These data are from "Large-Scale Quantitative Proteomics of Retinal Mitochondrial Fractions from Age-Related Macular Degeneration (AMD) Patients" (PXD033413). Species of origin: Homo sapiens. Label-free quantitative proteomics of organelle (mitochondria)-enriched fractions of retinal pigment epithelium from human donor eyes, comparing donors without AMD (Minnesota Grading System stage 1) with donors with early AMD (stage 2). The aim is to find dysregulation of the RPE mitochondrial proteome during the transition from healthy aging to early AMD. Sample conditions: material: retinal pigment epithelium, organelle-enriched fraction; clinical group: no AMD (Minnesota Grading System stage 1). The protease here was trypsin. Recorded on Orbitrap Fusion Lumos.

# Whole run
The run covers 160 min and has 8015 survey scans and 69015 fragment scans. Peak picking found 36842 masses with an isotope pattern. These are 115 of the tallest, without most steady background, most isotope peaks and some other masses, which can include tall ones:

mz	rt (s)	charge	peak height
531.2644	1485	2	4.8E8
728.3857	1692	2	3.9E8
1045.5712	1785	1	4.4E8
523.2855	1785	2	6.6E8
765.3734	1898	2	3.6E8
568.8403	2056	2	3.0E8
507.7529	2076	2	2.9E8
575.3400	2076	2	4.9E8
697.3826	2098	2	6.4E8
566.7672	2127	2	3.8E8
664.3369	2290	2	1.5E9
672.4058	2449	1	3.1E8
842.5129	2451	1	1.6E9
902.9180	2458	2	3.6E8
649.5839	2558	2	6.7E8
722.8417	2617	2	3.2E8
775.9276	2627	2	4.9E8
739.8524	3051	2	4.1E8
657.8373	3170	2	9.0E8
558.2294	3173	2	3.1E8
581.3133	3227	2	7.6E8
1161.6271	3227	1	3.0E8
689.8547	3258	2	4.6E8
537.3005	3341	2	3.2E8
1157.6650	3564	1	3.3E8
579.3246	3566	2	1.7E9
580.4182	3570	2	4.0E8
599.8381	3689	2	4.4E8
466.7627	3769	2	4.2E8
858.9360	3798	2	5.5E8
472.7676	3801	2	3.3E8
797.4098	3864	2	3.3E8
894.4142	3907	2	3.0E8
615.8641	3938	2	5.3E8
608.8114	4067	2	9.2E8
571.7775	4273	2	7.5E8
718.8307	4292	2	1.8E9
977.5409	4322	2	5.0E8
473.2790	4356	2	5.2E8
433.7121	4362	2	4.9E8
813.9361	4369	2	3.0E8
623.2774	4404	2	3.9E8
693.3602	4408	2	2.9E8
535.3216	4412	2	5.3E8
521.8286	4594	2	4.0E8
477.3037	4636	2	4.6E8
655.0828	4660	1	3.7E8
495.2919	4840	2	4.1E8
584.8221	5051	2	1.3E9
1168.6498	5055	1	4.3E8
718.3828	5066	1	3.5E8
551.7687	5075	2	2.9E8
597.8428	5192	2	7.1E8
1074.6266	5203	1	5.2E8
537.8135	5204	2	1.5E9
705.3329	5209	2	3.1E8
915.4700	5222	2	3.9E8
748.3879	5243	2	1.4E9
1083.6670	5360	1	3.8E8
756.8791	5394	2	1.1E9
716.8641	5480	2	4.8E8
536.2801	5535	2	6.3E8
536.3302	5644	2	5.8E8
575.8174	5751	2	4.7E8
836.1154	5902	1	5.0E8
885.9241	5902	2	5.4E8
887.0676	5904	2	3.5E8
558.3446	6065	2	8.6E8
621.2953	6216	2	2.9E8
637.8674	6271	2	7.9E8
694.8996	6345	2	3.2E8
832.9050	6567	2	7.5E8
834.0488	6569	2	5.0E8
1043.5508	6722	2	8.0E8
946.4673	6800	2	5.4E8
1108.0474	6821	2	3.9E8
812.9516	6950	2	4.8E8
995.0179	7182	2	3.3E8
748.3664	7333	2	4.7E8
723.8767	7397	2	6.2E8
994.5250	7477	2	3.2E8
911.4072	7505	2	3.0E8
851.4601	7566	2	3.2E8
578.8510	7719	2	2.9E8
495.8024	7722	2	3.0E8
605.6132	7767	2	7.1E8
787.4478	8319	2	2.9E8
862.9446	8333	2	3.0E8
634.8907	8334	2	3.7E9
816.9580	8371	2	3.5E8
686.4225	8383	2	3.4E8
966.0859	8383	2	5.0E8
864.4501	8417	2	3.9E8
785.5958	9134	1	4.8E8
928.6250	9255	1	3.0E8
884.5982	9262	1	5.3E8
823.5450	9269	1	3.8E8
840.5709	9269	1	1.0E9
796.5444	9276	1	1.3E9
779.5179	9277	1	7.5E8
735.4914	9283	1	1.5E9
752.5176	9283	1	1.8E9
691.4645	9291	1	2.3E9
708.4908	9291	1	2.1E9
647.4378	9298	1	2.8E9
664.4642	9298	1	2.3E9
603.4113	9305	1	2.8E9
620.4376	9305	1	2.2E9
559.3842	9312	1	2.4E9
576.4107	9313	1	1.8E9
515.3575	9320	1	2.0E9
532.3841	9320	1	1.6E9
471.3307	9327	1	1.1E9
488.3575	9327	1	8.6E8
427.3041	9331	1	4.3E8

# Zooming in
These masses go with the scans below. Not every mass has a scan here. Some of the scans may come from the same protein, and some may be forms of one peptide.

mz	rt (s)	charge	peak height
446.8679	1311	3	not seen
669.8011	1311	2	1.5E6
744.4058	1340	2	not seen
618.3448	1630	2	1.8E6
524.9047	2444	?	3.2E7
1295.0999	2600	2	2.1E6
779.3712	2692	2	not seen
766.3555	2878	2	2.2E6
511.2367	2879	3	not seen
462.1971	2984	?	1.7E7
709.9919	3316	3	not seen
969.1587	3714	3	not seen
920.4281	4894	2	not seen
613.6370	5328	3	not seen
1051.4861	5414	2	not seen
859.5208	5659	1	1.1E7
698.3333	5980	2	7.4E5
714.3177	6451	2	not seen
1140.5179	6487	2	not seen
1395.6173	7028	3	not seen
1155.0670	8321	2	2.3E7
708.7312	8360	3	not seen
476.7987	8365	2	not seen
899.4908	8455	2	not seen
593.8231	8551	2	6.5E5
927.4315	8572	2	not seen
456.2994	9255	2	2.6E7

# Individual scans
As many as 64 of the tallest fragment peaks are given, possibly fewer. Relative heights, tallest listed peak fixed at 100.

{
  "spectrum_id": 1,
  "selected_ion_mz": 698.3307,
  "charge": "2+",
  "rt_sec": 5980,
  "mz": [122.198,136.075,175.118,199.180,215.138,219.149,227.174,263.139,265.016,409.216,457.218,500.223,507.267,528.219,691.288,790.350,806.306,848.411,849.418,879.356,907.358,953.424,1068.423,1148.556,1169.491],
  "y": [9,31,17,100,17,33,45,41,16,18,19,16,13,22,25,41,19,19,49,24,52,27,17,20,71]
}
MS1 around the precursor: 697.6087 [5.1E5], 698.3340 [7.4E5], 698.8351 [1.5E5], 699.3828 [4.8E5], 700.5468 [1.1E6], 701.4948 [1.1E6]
First choice: unassigned

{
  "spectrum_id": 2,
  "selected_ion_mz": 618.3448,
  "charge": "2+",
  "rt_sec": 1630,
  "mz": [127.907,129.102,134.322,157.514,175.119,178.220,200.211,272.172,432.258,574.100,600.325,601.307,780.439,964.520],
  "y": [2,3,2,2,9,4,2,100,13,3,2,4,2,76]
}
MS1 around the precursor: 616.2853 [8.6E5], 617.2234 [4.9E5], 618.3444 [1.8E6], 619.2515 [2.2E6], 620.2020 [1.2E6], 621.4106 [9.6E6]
First choice: (+42.01)-GRISPGSPGLPR, probability 90%
Source protein: Isoform 7 of SUN domain-containing protein 1 (SUN1, O94901-7)
Peak labels:
ion	m/z
y1	175.119
y2	272.172
y8	780.439
b10	964.520

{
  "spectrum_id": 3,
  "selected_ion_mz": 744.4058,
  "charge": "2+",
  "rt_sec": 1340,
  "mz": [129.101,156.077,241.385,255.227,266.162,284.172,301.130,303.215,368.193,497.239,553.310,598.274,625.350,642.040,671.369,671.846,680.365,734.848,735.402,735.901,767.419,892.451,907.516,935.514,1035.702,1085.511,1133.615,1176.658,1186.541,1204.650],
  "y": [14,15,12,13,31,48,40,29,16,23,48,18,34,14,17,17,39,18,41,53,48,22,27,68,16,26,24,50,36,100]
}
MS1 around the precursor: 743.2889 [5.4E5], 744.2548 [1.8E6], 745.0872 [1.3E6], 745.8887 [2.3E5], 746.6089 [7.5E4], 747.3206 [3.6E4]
First choice: RGAPAAATAPAPTAHK, probability 90%
Source protein: Histone H1.10 (H1-10, Q92522)
Peak labels:
ion	m/z
y2	284.172
y5	553.310
b9	767.419
b11	935.514
b13	1133.615
b14	1204.650
y1-H2O	129.101
y2-H2O	266.162
a11	907.516
a14	1176.658
prec-H2O²⁺	735.402
prec-NH3²⁺	735.901

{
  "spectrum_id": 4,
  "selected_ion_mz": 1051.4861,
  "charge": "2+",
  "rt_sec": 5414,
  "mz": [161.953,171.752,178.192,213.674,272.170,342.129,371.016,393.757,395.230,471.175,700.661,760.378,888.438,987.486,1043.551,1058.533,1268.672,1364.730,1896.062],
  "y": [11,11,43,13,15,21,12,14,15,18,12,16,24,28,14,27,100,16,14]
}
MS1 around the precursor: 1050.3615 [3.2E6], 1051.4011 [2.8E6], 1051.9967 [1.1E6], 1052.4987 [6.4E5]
First choice: MMPDEETPLAVQAC(+57.02)GLSPR, probability 90%
Source protein: Peroxisomal biogenesis factor 3 (PEX3, P56589)
Peak labels:
ion	m/z
y2	272.170
y7	760.378
y8	888.438
y9	987.486
y10	1058.533
y12	1268.672
b3-H2O	342.129

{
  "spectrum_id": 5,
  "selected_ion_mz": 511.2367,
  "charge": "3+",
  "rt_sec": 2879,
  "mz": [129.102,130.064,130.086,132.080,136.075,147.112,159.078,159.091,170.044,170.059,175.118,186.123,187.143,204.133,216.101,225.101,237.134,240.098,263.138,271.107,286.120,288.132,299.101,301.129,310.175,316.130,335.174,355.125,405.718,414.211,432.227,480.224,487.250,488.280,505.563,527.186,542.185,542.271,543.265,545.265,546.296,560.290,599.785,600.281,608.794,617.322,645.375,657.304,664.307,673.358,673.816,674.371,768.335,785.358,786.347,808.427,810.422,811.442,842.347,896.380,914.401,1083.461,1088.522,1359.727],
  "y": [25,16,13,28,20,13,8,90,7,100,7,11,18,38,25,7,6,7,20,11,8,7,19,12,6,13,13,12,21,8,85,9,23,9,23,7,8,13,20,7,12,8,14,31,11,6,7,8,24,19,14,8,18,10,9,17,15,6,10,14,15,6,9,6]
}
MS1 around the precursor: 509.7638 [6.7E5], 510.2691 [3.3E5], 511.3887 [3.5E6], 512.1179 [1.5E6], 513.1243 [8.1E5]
First choice: WEQDYHLQPMGK, probability 99%
Source protein: Anoctamin-6 (ANO6, Q4KMQ2)
Peak labels:
ion	m/z
y1	147.112
y2	204.133
y3	335.174
y4	432.227
y5	560.290
y6	673.358
y7	810.422
y7²⁺	405.718
y8²⁺	487.250
y9	1088.522
y10²⁺	608.794
b2	316.130
y1-H2O	129.102
y1-NH3	130.086
y2-H2O	186.123
y5-NH3	543.265
y10-H2O²⁺	599.785
y10-NH3²⁺	600.281
y11-H2O²⁺	664.307
b4-NH3	542.185
b8-NH3	1083.461
a2	288.132
prec-NH3³⁺	505.563
int(PMG)	286.120
int(YH)	301.129
int(YHL)	414.211
int(YHLQ)	542.271
imm(Y)	136.075
imm(W)	159.091

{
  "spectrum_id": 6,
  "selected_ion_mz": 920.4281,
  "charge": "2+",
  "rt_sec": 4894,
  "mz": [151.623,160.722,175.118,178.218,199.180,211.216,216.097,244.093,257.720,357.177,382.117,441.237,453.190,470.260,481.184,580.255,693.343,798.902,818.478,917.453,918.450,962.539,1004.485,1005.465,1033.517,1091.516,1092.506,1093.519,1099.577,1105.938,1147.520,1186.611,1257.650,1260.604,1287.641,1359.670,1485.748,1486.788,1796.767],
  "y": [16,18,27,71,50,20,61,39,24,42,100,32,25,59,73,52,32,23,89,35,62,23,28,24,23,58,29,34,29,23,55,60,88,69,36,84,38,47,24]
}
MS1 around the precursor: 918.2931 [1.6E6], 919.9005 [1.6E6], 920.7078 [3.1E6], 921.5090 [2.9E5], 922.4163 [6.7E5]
First choice: C(+39.99)THVVINEITQEEER, probability 40%
Source protein: Anoctamin-6 (ANO6, Q4KMQ2), if the peptide is right
Peak labels:
ion	m/z
y1	175.118
y9	1147.520
y10	1260.604
y11	1359.670
b3	382.117
b4	481.184
b5	580.255
b6	693.343
a4	453.190
int(INE)	357.177
int(INEI)	470.260

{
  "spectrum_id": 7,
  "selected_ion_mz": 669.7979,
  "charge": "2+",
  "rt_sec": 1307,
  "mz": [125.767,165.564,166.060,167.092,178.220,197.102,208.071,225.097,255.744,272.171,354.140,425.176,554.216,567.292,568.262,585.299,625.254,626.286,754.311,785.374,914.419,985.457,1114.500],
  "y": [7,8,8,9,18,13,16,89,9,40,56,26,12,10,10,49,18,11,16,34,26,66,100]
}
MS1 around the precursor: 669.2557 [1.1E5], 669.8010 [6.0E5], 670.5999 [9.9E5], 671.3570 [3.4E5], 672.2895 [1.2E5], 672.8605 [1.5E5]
First choice: SHEAEAEPSEPR, probability 99%
Source protein: Protein MANBAL (MANBAL, Q9NQG1)
Peak labels:
ion	m/z
y2	272.171
y5	585.299
y7	785.374
y8	914.419
y9	985.457
y10	1114.500
y11²⁺	626.286
b2	225.097
b3	354.140
b4	425.176
b5	554.216
b6	625.254
y5-H2O	567.292
a2	197.102

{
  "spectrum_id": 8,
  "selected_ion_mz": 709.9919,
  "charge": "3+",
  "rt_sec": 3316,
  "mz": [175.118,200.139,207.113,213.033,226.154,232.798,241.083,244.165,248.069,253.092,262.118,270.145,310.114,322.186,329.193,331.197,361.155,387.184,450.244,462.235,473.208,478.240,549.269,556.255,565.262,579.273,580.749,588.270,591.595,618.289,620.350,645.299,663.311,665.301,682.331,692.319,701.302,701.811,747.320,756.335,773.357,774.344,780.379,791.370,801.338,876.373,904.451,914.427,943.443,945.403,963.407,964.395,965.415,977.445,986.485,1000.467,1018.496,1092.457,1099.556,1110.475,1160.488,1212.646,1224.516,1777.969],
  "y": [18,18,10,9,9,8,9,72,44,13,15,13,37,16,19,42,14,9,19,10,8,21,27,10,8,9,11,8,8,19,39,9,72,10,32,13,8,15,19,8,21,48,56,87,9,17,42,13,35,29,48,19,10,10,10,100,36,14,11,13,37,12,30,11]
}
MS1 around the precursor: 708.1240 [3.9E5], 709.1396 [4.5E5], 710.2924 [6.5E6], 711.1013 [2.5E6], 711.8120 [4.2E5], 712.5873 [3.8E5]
First choice: SC(+57.02)LKEEESFNIQNSMSPK, probability 99%
Source protein: Chondroitin sulfate proteoglycan 5 (CSPG5, O95196)
Peak labels:
ion	m/z
y2	244.165
y3	331.197
y4	462.235
y5	549.269
y6	663.311
y7	791.370
y8	904.451
y9	1018.496
b2	248.069
b3	361.155
b5	618.289
b7	876.373
b8	963.407
b9	1110.475
b10	1224.516
y2-H2O	226.154
y6-H2O	645.299
y7-H2O	773.357
y7-NH3	774.344
y7-H2O²⁺	387.184
b8-H2O	945.403
b9-H2O	1092.457
int(FN)	262.118

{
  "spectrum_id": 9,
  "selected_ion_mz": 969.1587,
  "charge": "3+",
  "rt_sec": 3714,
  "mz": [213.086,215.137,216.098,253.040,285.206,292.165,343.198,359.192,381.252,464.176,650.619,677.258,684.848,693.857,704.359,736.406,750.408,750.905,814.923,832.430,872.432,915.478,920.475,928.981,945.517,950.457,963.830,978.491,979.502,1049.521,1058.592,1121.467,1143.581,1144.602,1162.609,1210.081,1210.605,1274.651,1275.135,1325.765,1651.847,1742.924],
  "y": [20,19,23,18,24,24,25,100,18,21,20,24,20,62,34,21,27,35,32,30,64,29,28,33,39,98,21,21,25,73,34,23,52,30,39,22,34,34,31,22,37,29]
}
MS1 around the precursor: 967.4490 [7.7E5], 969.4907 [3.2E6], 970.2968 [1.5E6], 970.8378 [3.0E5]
First choice: RKPIAGGGGFSDKDLEDIVGGGEYKPDK, probability 90%
Source protein: CD99 antigen-like protein 2 (CD99L2, Q8TCZ2)
Peak labels:
ion	m/z
y3	359.192
y9	950.457
y10	1049.521
y11	1162.609
b2	285.206
b12	1143.581
b14²⁺	693.857
b15²⁺	750.408
b16²⁺	814.923
b17²⁺	872.432
b18²⁺	928.981
b24²⁺	1210.081
y11-H2O	1144.602
b14-H2O²⁺	684.848
b18-NH3²⁺	920.475
int(PD)	213.086
int(YK)	292.165
b15²⁺ iso1	750.905

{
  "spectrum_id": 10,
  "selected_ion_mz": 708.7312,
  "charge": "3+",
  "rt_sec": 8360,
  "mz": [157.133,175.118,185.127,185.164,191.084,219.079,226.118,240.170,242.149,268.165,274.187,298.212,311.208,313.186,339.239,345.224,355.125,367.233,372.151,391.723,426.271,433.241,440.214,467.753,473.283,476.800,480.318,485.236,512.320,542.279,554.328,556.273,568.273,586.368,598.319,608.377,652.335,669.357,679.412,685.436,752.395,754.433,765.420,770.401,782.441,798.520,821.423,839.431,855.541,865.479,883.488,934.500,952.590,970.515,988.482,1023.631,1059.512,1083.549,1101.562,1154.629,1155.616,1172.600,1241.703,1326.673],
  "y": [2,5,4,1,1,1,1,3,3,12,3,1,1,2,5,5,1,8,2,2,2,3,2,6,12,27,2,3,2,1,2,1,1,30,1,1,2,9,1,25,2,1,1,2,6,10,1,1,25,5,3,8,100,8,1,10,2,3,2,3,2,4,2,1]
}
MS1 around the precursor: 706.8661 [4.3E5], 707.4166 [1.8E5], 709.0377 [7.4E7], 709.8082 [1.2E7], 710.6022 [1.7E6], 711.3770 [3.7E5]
First choice: LALQQDLTSMAPGLVIQAVR, probability 99%
Source protein: Erlin-2 (ERLIN2, O94905)
Peak labels:
ion	m/z
y1	175.118
y2	274.187
y3	345.224
y4	473.283
y5	586.368
y6	685.436
y7	798.520
y8	855.541
y9	952.590
y9²⁺	476.800
y10	1023.631
y10²⁺	512.320
y12	1241.703
b2	185.127
b3	298.212
b4	426.271
b5	554.328
b6	669.357
b7	782.441
b8	883.488
b9	970.515
b10	1101.562
b11	1172.600
b13	1326.673
b6-NH3	652.335
b7-NH3	765.420
b8-H2O	865.479
b10-H2O	1083.549
a2	157.133
int(SM-CO)	191.084
int(SM)	219.079
int(APG)	226.118
int(LQ)	242.149
int(PGL)	268.165
int(ALQ)	313.186
int(PGLV)	367.233
int(QQD)	372.151
int(PGLVI)	480.318
int(LQQD)	485.236
int(PGLVIQ)	608.377

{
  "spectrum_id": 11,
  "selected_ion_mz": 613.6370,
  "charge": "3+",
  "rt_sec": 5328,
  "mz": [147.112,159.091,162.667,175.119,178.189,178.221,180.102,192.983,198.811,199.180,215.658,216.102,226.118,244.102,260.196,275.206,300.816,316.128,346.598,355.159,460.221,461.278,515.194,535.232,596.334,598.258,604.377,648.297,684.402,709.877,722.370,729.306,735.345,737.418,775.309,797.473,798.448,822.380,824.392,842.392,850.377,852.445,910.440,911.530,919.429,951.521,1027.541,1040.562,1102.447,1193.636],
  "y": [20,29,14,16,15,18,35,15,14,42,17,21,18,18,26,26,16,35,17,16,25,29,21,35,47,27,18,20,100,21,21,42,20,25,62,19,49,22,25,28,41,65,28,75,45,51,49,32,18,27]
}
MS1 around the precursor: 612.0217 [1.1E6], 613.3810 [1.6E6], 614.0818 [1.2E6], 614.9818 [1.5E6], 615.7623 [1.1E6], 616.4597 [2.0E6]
First choice: LM(+15.99)C(+57.02)PQEIVDYIADKK, probability 99%
Source protein: Acyl carrier protein, mitochondrial (NDUFAB1, O14561)
Peak labels:
ion	m/z
y1	147.112
y2	275.206
y6	737.418
y7	852.445
y8	951.521
y10	1193.636
y12²⁺	709.877
b6	775.309
b7-CH4SO	824.392
int(PQE)	355.159
int(C(+57.02)PQE)	515.194

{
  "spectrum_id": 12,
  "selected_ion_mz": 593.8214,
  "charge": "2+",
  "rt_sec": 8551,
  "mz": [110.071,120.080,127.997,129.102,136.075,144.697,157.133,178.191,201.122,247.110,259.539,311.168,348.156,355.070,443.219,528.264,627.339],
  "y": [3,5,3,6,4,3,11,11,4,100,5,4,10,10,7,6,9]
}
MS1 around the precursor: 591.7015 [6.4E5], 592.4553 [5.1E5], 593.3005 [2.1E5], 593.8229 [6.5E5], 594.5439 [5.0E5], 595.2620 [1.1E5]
First choice: ALDLDVVLTPM, probability 85%
Source protein: Fatty-acid amide hydrolase 1 (FAAH, O00519)
Peak labels:
ion	m/z
y2	247.110
y3	348.156
b5	528.264
b6	627.339
a2	157.133

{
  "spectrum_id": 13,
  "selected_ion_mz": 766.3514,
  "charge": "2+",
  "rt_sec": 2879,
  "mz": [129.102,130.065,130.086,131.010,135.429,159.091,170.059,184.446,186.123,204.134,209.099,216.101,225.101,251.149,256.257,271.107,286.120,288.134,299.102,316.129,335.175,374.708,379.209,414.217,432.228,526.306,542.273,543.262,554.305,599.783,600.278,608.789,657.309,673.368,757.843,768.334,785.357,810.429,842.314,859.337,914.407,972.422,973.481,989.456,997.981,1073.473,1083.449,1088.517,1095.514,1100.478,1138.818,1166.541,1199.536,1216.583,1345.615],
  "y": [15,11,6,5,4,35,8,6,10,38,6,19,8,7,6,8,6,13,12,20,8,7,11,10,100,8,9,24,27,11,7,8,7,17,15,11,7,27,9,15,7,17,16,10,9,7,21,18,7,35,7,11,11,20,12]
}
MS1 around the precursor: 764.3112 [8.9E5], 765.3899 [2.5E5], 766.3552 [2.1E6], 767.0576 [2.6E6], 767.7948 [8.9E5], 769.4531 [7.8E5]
The same neutral mass as scan 5, in a different charge state and at about the same time. Recurring here: that scan's b2, y2, y3, y4, y6, y7, y9 and y10²⁺.
First choice: WEQDYHLQPMGK, probability 99%
Source protein: Anoctamin-6 (ANO6, Q4KMQ2)
Peak labels:
ion	m/z
y2	204.134
y3	335.175
y4	432.228
y6	673.368
y7	810.429
y8	973.481
y9	1088.517
y10	1216.583
y10²⁺	608.789
y11	1345.615
b2	316.129
b6	859.337
b7	972.422
b8	1100.478
y1-H2O	129.102
y1-NH3	130.086
y2-H2O	186.123
y4-H2O	414.217
y5-NH3	543.262
y10-H2O²⁺	599.783
y10-NH3²⁺	600.278
b6-NH3	842.314
b8-NH3	1083.449
a2	288.134
prec-NH3²⁺	757.843
int(HL)	251.149
int(PMG)	286.120
int(HLQ)	379.209
int(YHLQ)	542.273
imm(W)	159.091

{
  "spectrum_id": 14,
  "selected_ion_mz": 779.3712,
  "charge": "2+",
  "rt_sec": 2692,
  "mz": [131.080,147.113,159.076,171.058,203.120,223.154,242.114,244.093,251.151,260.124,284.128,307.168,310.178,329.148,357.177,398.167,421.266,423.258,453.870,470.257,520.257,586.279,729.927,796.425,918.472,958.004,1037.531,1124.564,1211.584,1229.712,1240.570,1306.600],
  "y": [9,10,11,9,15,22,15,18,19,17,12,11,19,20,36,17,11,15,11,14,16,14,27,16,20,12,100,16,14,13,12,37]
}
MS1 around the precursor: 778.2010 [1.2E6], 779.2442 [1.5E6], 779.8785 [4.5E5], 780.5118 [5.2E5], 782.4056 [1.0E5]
First choice: SATSSSPGSPIHSLET, probability 75% or SATSSSPGSPLHSLET, probability 10%
The I/L forms fit the peaks equally well.
Source protein: Plasma membrane calcium-transporting ATPase 2 (ATP2B2, Q01814) (or a close relative)
Peak labels (top candidate):
ion	m/z
y5	586.279
y7	796.425
y10	1037.531
y11	1124.564
y12	1211.584
b2	159.076
b3	260.124
b3-H2O	242.114
b4-H2O	329.148
a2	131.080

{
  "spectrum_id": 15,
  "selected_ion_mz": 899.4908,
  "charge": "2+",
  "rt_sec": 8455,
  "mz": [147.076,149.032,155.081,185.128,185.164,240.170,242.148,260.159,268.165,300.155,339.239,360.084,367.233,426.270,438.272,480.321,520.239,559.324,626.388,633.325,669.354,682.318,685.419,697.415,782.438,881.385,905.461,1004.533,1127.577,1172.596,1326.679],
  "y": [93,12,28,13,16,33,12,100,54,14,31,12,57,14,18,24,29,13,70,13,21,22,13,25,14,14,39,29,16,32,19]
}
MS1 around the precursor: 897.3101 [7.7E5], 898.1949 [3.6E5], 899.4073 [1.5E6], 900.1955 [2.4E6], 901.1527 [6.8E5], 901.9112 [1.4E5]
Relative to scan 10, the neutral mass is about 326.20 Da lighter. The peaks in common include scan 10's b2, b4, b6, b7, b11 and b13. Shifted by that mass: scan 10's y4 to 147.076 (y1 here), y5 to 260.159 (y2 here), y9 to 626.388 (y6 here), y10 to 697.415 (y7 here).
First choice: LALQQDLTSMAPGLVIQ, probability 99%
Source protein: Erlin-2 (ERLIN2, O94905)
Peak labels:
ion	m/z
y1	147.076
y2	260.159
y6	626.388
y7	697.415
b2	185.128
b4	426.270
b6	669.354
b7	782.438
b11	1172.596
b13	1326.679
y2-H2O	242.148
int(PG)	155.081
int(PGL)	268.165
int(PGLV)	367.233

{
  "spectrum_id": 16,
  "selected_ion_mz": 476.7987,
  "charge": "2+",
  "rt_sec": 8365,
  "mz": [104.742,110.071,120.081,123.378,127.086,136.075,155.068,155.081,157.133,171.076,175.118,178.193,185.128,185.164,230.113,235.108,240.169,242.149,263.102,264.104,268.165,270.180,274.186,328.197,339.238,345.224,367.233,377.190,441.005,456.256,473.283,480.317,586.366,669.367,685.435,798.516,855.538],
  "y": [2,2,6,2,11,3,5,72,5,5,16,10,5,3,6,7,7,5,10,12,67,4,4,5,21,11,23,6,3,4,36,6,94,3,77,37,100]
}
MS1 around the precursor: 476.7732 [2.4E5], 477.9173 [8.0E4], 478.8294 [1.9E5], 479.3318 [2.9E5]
Compared with scan 10, the neutral mass is about 1171.59 Da lighter. The peaks in common include scan 10's y1, y2, y3, y4, y5, y6, y7 and y8. Shifted by that mass: that scan's b13 to 155.081 (b2 here).
First choice: PGLVIQAVR, probability 99%
Source protein: Erlin-2 (ERLIN2, O94905)
Peak labels:
ion	m/z
y1	175.118
y2	274.186
y3	345.224
y4	473.283
y5	586.366
y6	685.435
y7	798.516
y8	855.538
b2	155.081
b3	268.165
b4	367.233
b5	480.317
y3-NH3	328.197
y4-NH3	456.256
a2	127.086
a3	240.169
a4	339.238
int(IQ)	242.149
int(GLV)	270.180

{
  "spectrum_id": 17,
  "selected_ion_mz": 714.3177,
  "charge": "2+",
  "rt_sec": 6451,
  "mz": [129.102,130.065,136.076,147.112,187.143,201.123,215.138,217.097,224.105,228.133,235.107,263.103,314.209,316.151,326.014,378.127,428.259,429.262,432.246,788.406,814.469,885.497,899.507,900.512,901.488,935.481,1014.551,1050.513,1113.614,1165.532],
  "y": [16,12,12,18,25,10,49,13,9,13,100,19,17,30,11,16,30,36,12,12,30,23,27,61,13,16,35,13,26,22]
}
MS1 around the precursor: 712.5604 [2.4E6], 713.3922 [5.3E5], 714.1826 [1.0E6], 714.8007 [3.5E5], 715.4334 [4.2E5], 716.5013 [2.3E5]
First choice: DFDDFNLEDAVK, probability 99%
Source protein: CD99 antigen-like protein 2 (CD99L2, Q8TCZ2)
Peak labels:
ion	m/z
y1	147.112
y4	432.246
y7	788.406
y8	935.481
y9	1050.513
y10	1165.532
b2	263.103
b3	378.127
y1-H2O	129.102
a2	235.107

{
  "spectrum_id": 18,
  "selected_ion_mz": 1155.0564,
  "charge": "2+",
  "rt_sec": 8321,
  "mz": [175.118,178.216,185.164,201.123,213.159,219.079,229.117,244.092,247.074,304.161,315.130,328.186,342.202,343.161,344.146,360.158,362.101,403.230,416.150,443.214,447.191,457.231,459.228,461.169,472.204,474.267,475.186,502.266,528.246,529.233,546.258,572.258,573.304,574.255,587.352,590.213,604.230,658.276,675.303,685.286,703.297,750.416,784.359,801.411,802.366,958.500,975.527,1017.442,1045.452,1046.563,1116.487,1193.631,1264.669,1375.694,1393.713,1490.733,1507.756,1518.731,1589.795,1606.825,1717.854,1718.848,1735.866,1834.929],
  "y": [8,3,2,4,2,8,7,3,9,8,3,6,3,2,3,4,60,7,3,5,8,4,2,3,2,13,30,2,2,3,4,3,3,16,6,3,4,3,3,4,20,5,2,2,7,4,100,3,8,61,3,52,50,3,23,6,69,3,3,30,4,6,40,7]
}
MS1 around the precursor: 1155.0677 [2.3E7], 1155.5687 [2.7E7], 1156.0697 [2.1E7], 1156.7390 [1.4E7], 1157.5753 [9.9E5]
First choice: DMDLVEVNEAFAPQYLAVER, probability 99%
Source protein: 3-ketoacyl-CoA thiolase, mitochondrial (ACAA2, P42765)
Peak labels:
ion	m/z
y1	175.118
y2	304.161
y3	403.230
y4	474.267
y5	587.352
y6	750.416
y8	975.527
y9	1046.563
y10	1193.631
y11	1264.669
y12	1393.713
y13	1507.756
y14	1606.825
y15	1735.866
y16	1834.929
b2	247.074
b3	362.101
b4	475.186
b5	574.255
b6	703.297
b7	802.366
b9	1045.452
b10	1116.487
y8-NH3	958.500
y12-H2O	1375.694
y13-NH3	1490.733
y14-NH3	1589.795
y15-H2O	1717.854
y15-NH3	1718.848
b6-H2O	685.286
b7-H2O	784.359
a2	219.079
a4	447.191
a5	546.258
a6	675.303
int(LV-CO)	185.164
int(DL-CO)	201.123
int(LV)	213.159
int(DL)	229.117
int(NE)	244.092
int(NEA)	315.130
int(DLV)	328.186
int(LVE)	342.202
int(EVN)	343.161
int(MDL)	360.158
int(DLVE)	457.231
int(MDLV)	459.228
int(EVNE)	472.204
int(PQYL)	502.266
int(PQYLA)	573.304

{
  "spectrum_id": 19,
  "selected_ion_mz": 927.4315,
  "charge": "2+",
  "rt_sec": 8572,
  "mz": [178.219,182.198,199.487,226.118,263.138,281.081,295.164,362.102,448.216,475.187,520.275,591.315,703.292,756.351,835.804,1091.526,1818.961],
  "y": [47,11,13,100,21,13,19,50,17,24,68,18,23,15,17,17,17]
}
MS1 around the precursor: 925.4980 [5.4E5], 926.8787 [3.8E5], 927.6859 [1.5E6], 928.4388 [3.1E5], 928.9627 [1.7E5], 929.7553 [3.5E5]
Compared with scan 18, the neutral mass is about 455.25 Da lighter. Recurring here: scan 18's b3, b4 and b6. Moved by the same mass: that scan's y6 to 295.164 (y2 here), y8 to 520.275 (y4 here), y9 to 591.315 (y5 here).
First choice: DMDLVEVNEAFAPQYL, probability 90%
Source protein: 3-ketoacyl-CoA thiolase, mitochondrial (ACAA2, P42765)
Peak labels:
ion	m/z
y2	295.164
y4	520.275
y5	591.315
b3	362.102
b4	475.187
b6	703.292
int(PQ)	226.118

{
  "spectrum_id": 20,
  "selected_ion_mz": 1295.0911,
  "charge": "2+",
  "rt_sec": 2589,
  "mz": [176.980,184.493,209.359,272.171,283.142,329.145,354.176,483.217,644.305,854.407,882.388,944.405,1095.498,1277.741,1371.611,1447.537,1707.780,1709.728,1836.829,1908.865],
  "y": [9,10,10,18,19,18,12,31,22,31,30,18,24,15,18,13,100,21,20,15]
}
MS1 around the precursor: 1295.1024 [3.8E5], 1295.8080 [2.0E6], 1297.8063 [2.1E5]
First choice: not identified

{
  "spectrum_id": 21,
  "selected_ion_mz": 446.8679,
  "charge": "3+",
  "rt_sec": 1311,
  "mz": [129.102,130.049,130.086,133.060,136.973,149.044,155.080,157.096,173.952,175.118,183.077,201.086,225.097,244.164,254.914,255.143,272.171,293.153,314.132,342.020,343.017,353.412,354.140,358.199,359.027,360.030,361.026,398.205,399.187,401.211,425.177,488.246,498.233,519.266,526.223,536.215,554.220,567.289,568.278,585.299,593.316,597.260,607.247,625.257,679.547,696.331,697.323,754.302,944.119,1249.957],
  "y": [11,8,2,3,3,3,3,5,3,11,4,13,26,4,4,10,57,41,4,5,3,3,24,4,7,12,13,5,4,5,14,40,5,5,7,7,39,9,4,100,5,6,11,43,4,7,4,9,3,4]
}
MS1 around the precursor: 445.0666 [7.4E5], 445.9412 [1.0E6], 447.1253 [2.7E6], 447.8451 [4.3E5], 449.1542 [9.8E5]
The same neutral mass as scan 7, in a different charge state and at about the same time. Shared peaks include that scan's b2, b3, b4, b5, b6, y2 and y5.
First choice: SHEAEAEPSEPR, probability 99%
Source protein: Protein MANBAL (MANBAL, Q9NQG1)
Peak labels:
ion	m/z
y1	175.118
y2	272.171
y3	401.211
y4	488.246
y5	585.299
y5²⁺	293.153
b2	225.097
b3	354.140
b4	425.177
b5	554.220
b6	625.257
b7	754.302
y2-NH3	255.143
y5-H2O	567.289
y6-H2O	696.331
b6-H2O	607.247
a5	526.223
a6	597.260
int(EA-H2O)	183.077
int(EA)	201.086
int(EPS)	314.132

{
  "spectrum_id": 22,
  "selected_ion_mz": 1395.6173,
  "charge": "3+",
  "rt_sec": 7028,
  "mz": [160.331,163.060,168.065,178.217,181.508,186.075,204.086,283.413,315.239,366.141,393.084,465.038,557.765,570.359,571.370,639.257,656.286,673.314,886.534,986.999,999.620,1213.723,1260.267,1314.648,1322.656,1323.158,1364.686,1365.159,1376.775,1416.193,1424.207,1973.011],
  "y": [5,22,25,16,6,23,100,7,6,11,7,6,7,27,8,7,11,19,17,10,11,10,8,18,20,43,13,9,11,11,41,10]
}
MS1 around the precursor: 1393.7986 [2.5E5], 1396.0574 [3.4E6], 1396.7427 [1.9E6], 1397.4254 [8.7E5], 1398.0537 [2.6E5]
First choice: TSQEN(+1540.53)ISFETMYDVLSTKPVLNK, probability 90%
Source protein: Acid ceramidase (ASAH1, Q13510)
Peak labels:
ion	m/z
y5	570.359
y8	886.534
y9	999.620
y11	1213.723
y12	1376.775
b6	673.314
b6-NH3	656.286
HexNAc-2H2O oxonium	168.065
HexNAc-H2O oxonium	186.075
HexNAc oxonium	204.086
HexHexNAc oxonium	366.141
Y0²⁺	1322.656
Y1²⁺	1424.207
Y0²⁺ iso1	1323.158

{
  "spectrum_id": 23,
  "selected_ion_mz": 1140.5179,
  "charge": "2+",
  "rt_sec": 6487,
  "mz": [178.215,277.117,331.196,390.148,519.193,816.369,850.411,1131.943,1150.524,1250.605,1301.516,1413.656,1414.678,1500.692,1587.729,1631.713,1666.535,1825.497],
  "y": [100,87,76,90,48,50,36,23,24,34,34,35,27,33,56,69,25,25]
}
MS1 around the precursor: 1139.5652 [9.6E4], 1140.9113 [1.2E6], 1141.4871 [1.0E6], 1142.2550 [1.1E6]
First choice: FSEDTLSSYTEAVSSQEMLR, probability 90%
Source protein: Transmembrane protein 94 (TMEM94, Q12767)
Peak labels:
ion	m/z
y7	850.411
y11	1250.605
y12	1413.656
y13	1500.692
y14	1587.729

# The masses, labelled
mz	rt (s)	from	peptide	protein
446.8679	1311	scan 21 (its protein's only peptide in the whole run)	SHEAEAEPSEPR	MANBAL (rests on one peptide)
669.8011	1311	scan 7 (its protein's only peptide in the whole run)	SHEAEAEPSEPR	MANBAL (rests on one peptide)
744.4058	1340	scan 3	RGAPAAATAPAPTAHK	H1-10
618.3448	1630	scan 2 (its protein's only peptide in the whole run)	(+42.01)-GRISPGSPGLPR	SUN1 (rests on one peptide)
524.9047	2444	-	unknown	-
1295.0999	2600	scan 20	unknown	-
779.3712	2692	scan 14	SATSSSPGSPIHSLET (I or L uncertain)	ATP2B2 (or a close relative)
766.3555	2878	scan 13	WEQDYHLQPMGK	ANO6
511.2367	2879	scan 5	WEQDYHLQPMGK	ANO6
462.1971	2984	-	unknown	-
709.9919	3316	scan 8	SC(+57.02)LKEEESFNIQNSMSPK	CSPG5
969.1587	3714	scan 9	RKPIAGGGGFSDKDLEDIVGGGEYKPDK	CD99L2
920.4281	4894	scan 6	C(+39.99)THVVINEITQEEER (only a guess)	ANO6, if the peptide is right
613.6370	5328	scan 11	LM(+15.99)C(+57.02)PQEIVDYIADKK	NDUFAB1
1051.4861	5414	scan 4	MMPDEETPLAVQAC(+57.02)GLSPR	PEX3
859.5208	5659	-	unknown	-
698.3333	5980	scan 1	unknown	-
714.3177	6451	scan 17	DFDDFNLEDAVK	CD99L2
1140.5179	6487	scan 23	FSEDTLSSYTEAVSSQEMLR	TMEM94
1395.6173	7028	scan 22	TSQEN(+1540.53)ISFETMYDVLSTKPVLNK	ASAH1
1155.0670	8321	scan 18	DMDLVEVNEAFAPQYLAVER	ACAA2
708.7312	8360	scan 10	LALQQDLTSMAPGLVIQAVR	ERLIN2
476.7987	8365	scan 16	PGLVIQAVR	ERLIN2
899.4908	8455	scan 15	LALQQDLTSMAPGLVIQ	ERLIN2
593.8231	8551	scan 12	ALDLDVVLTPM	FAAH
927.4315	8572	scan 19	DMDLVEVNEAFAPQYL	ACAA2
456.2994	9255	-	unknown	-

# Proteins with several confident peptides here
- Scans 9 and 17: 2 peptides of CD99 antigen-like protein 2 (CD99L2, Q8TCZ2). These scans cover residues 26-37 and 136-163 of its 262 residues.
- Scans 10, 15 and 16: 3 peptides of Erlin-2 (ERLIN2, O94905). These scans cover residues 150-169 of its 339 residues.
- Scans 18 and 19: 2 peptides of 3-ketoacyl-CoA thiolase, mitochondrial (ACAA2, P42765). These scans cover residues 313-332 of its 397 residues.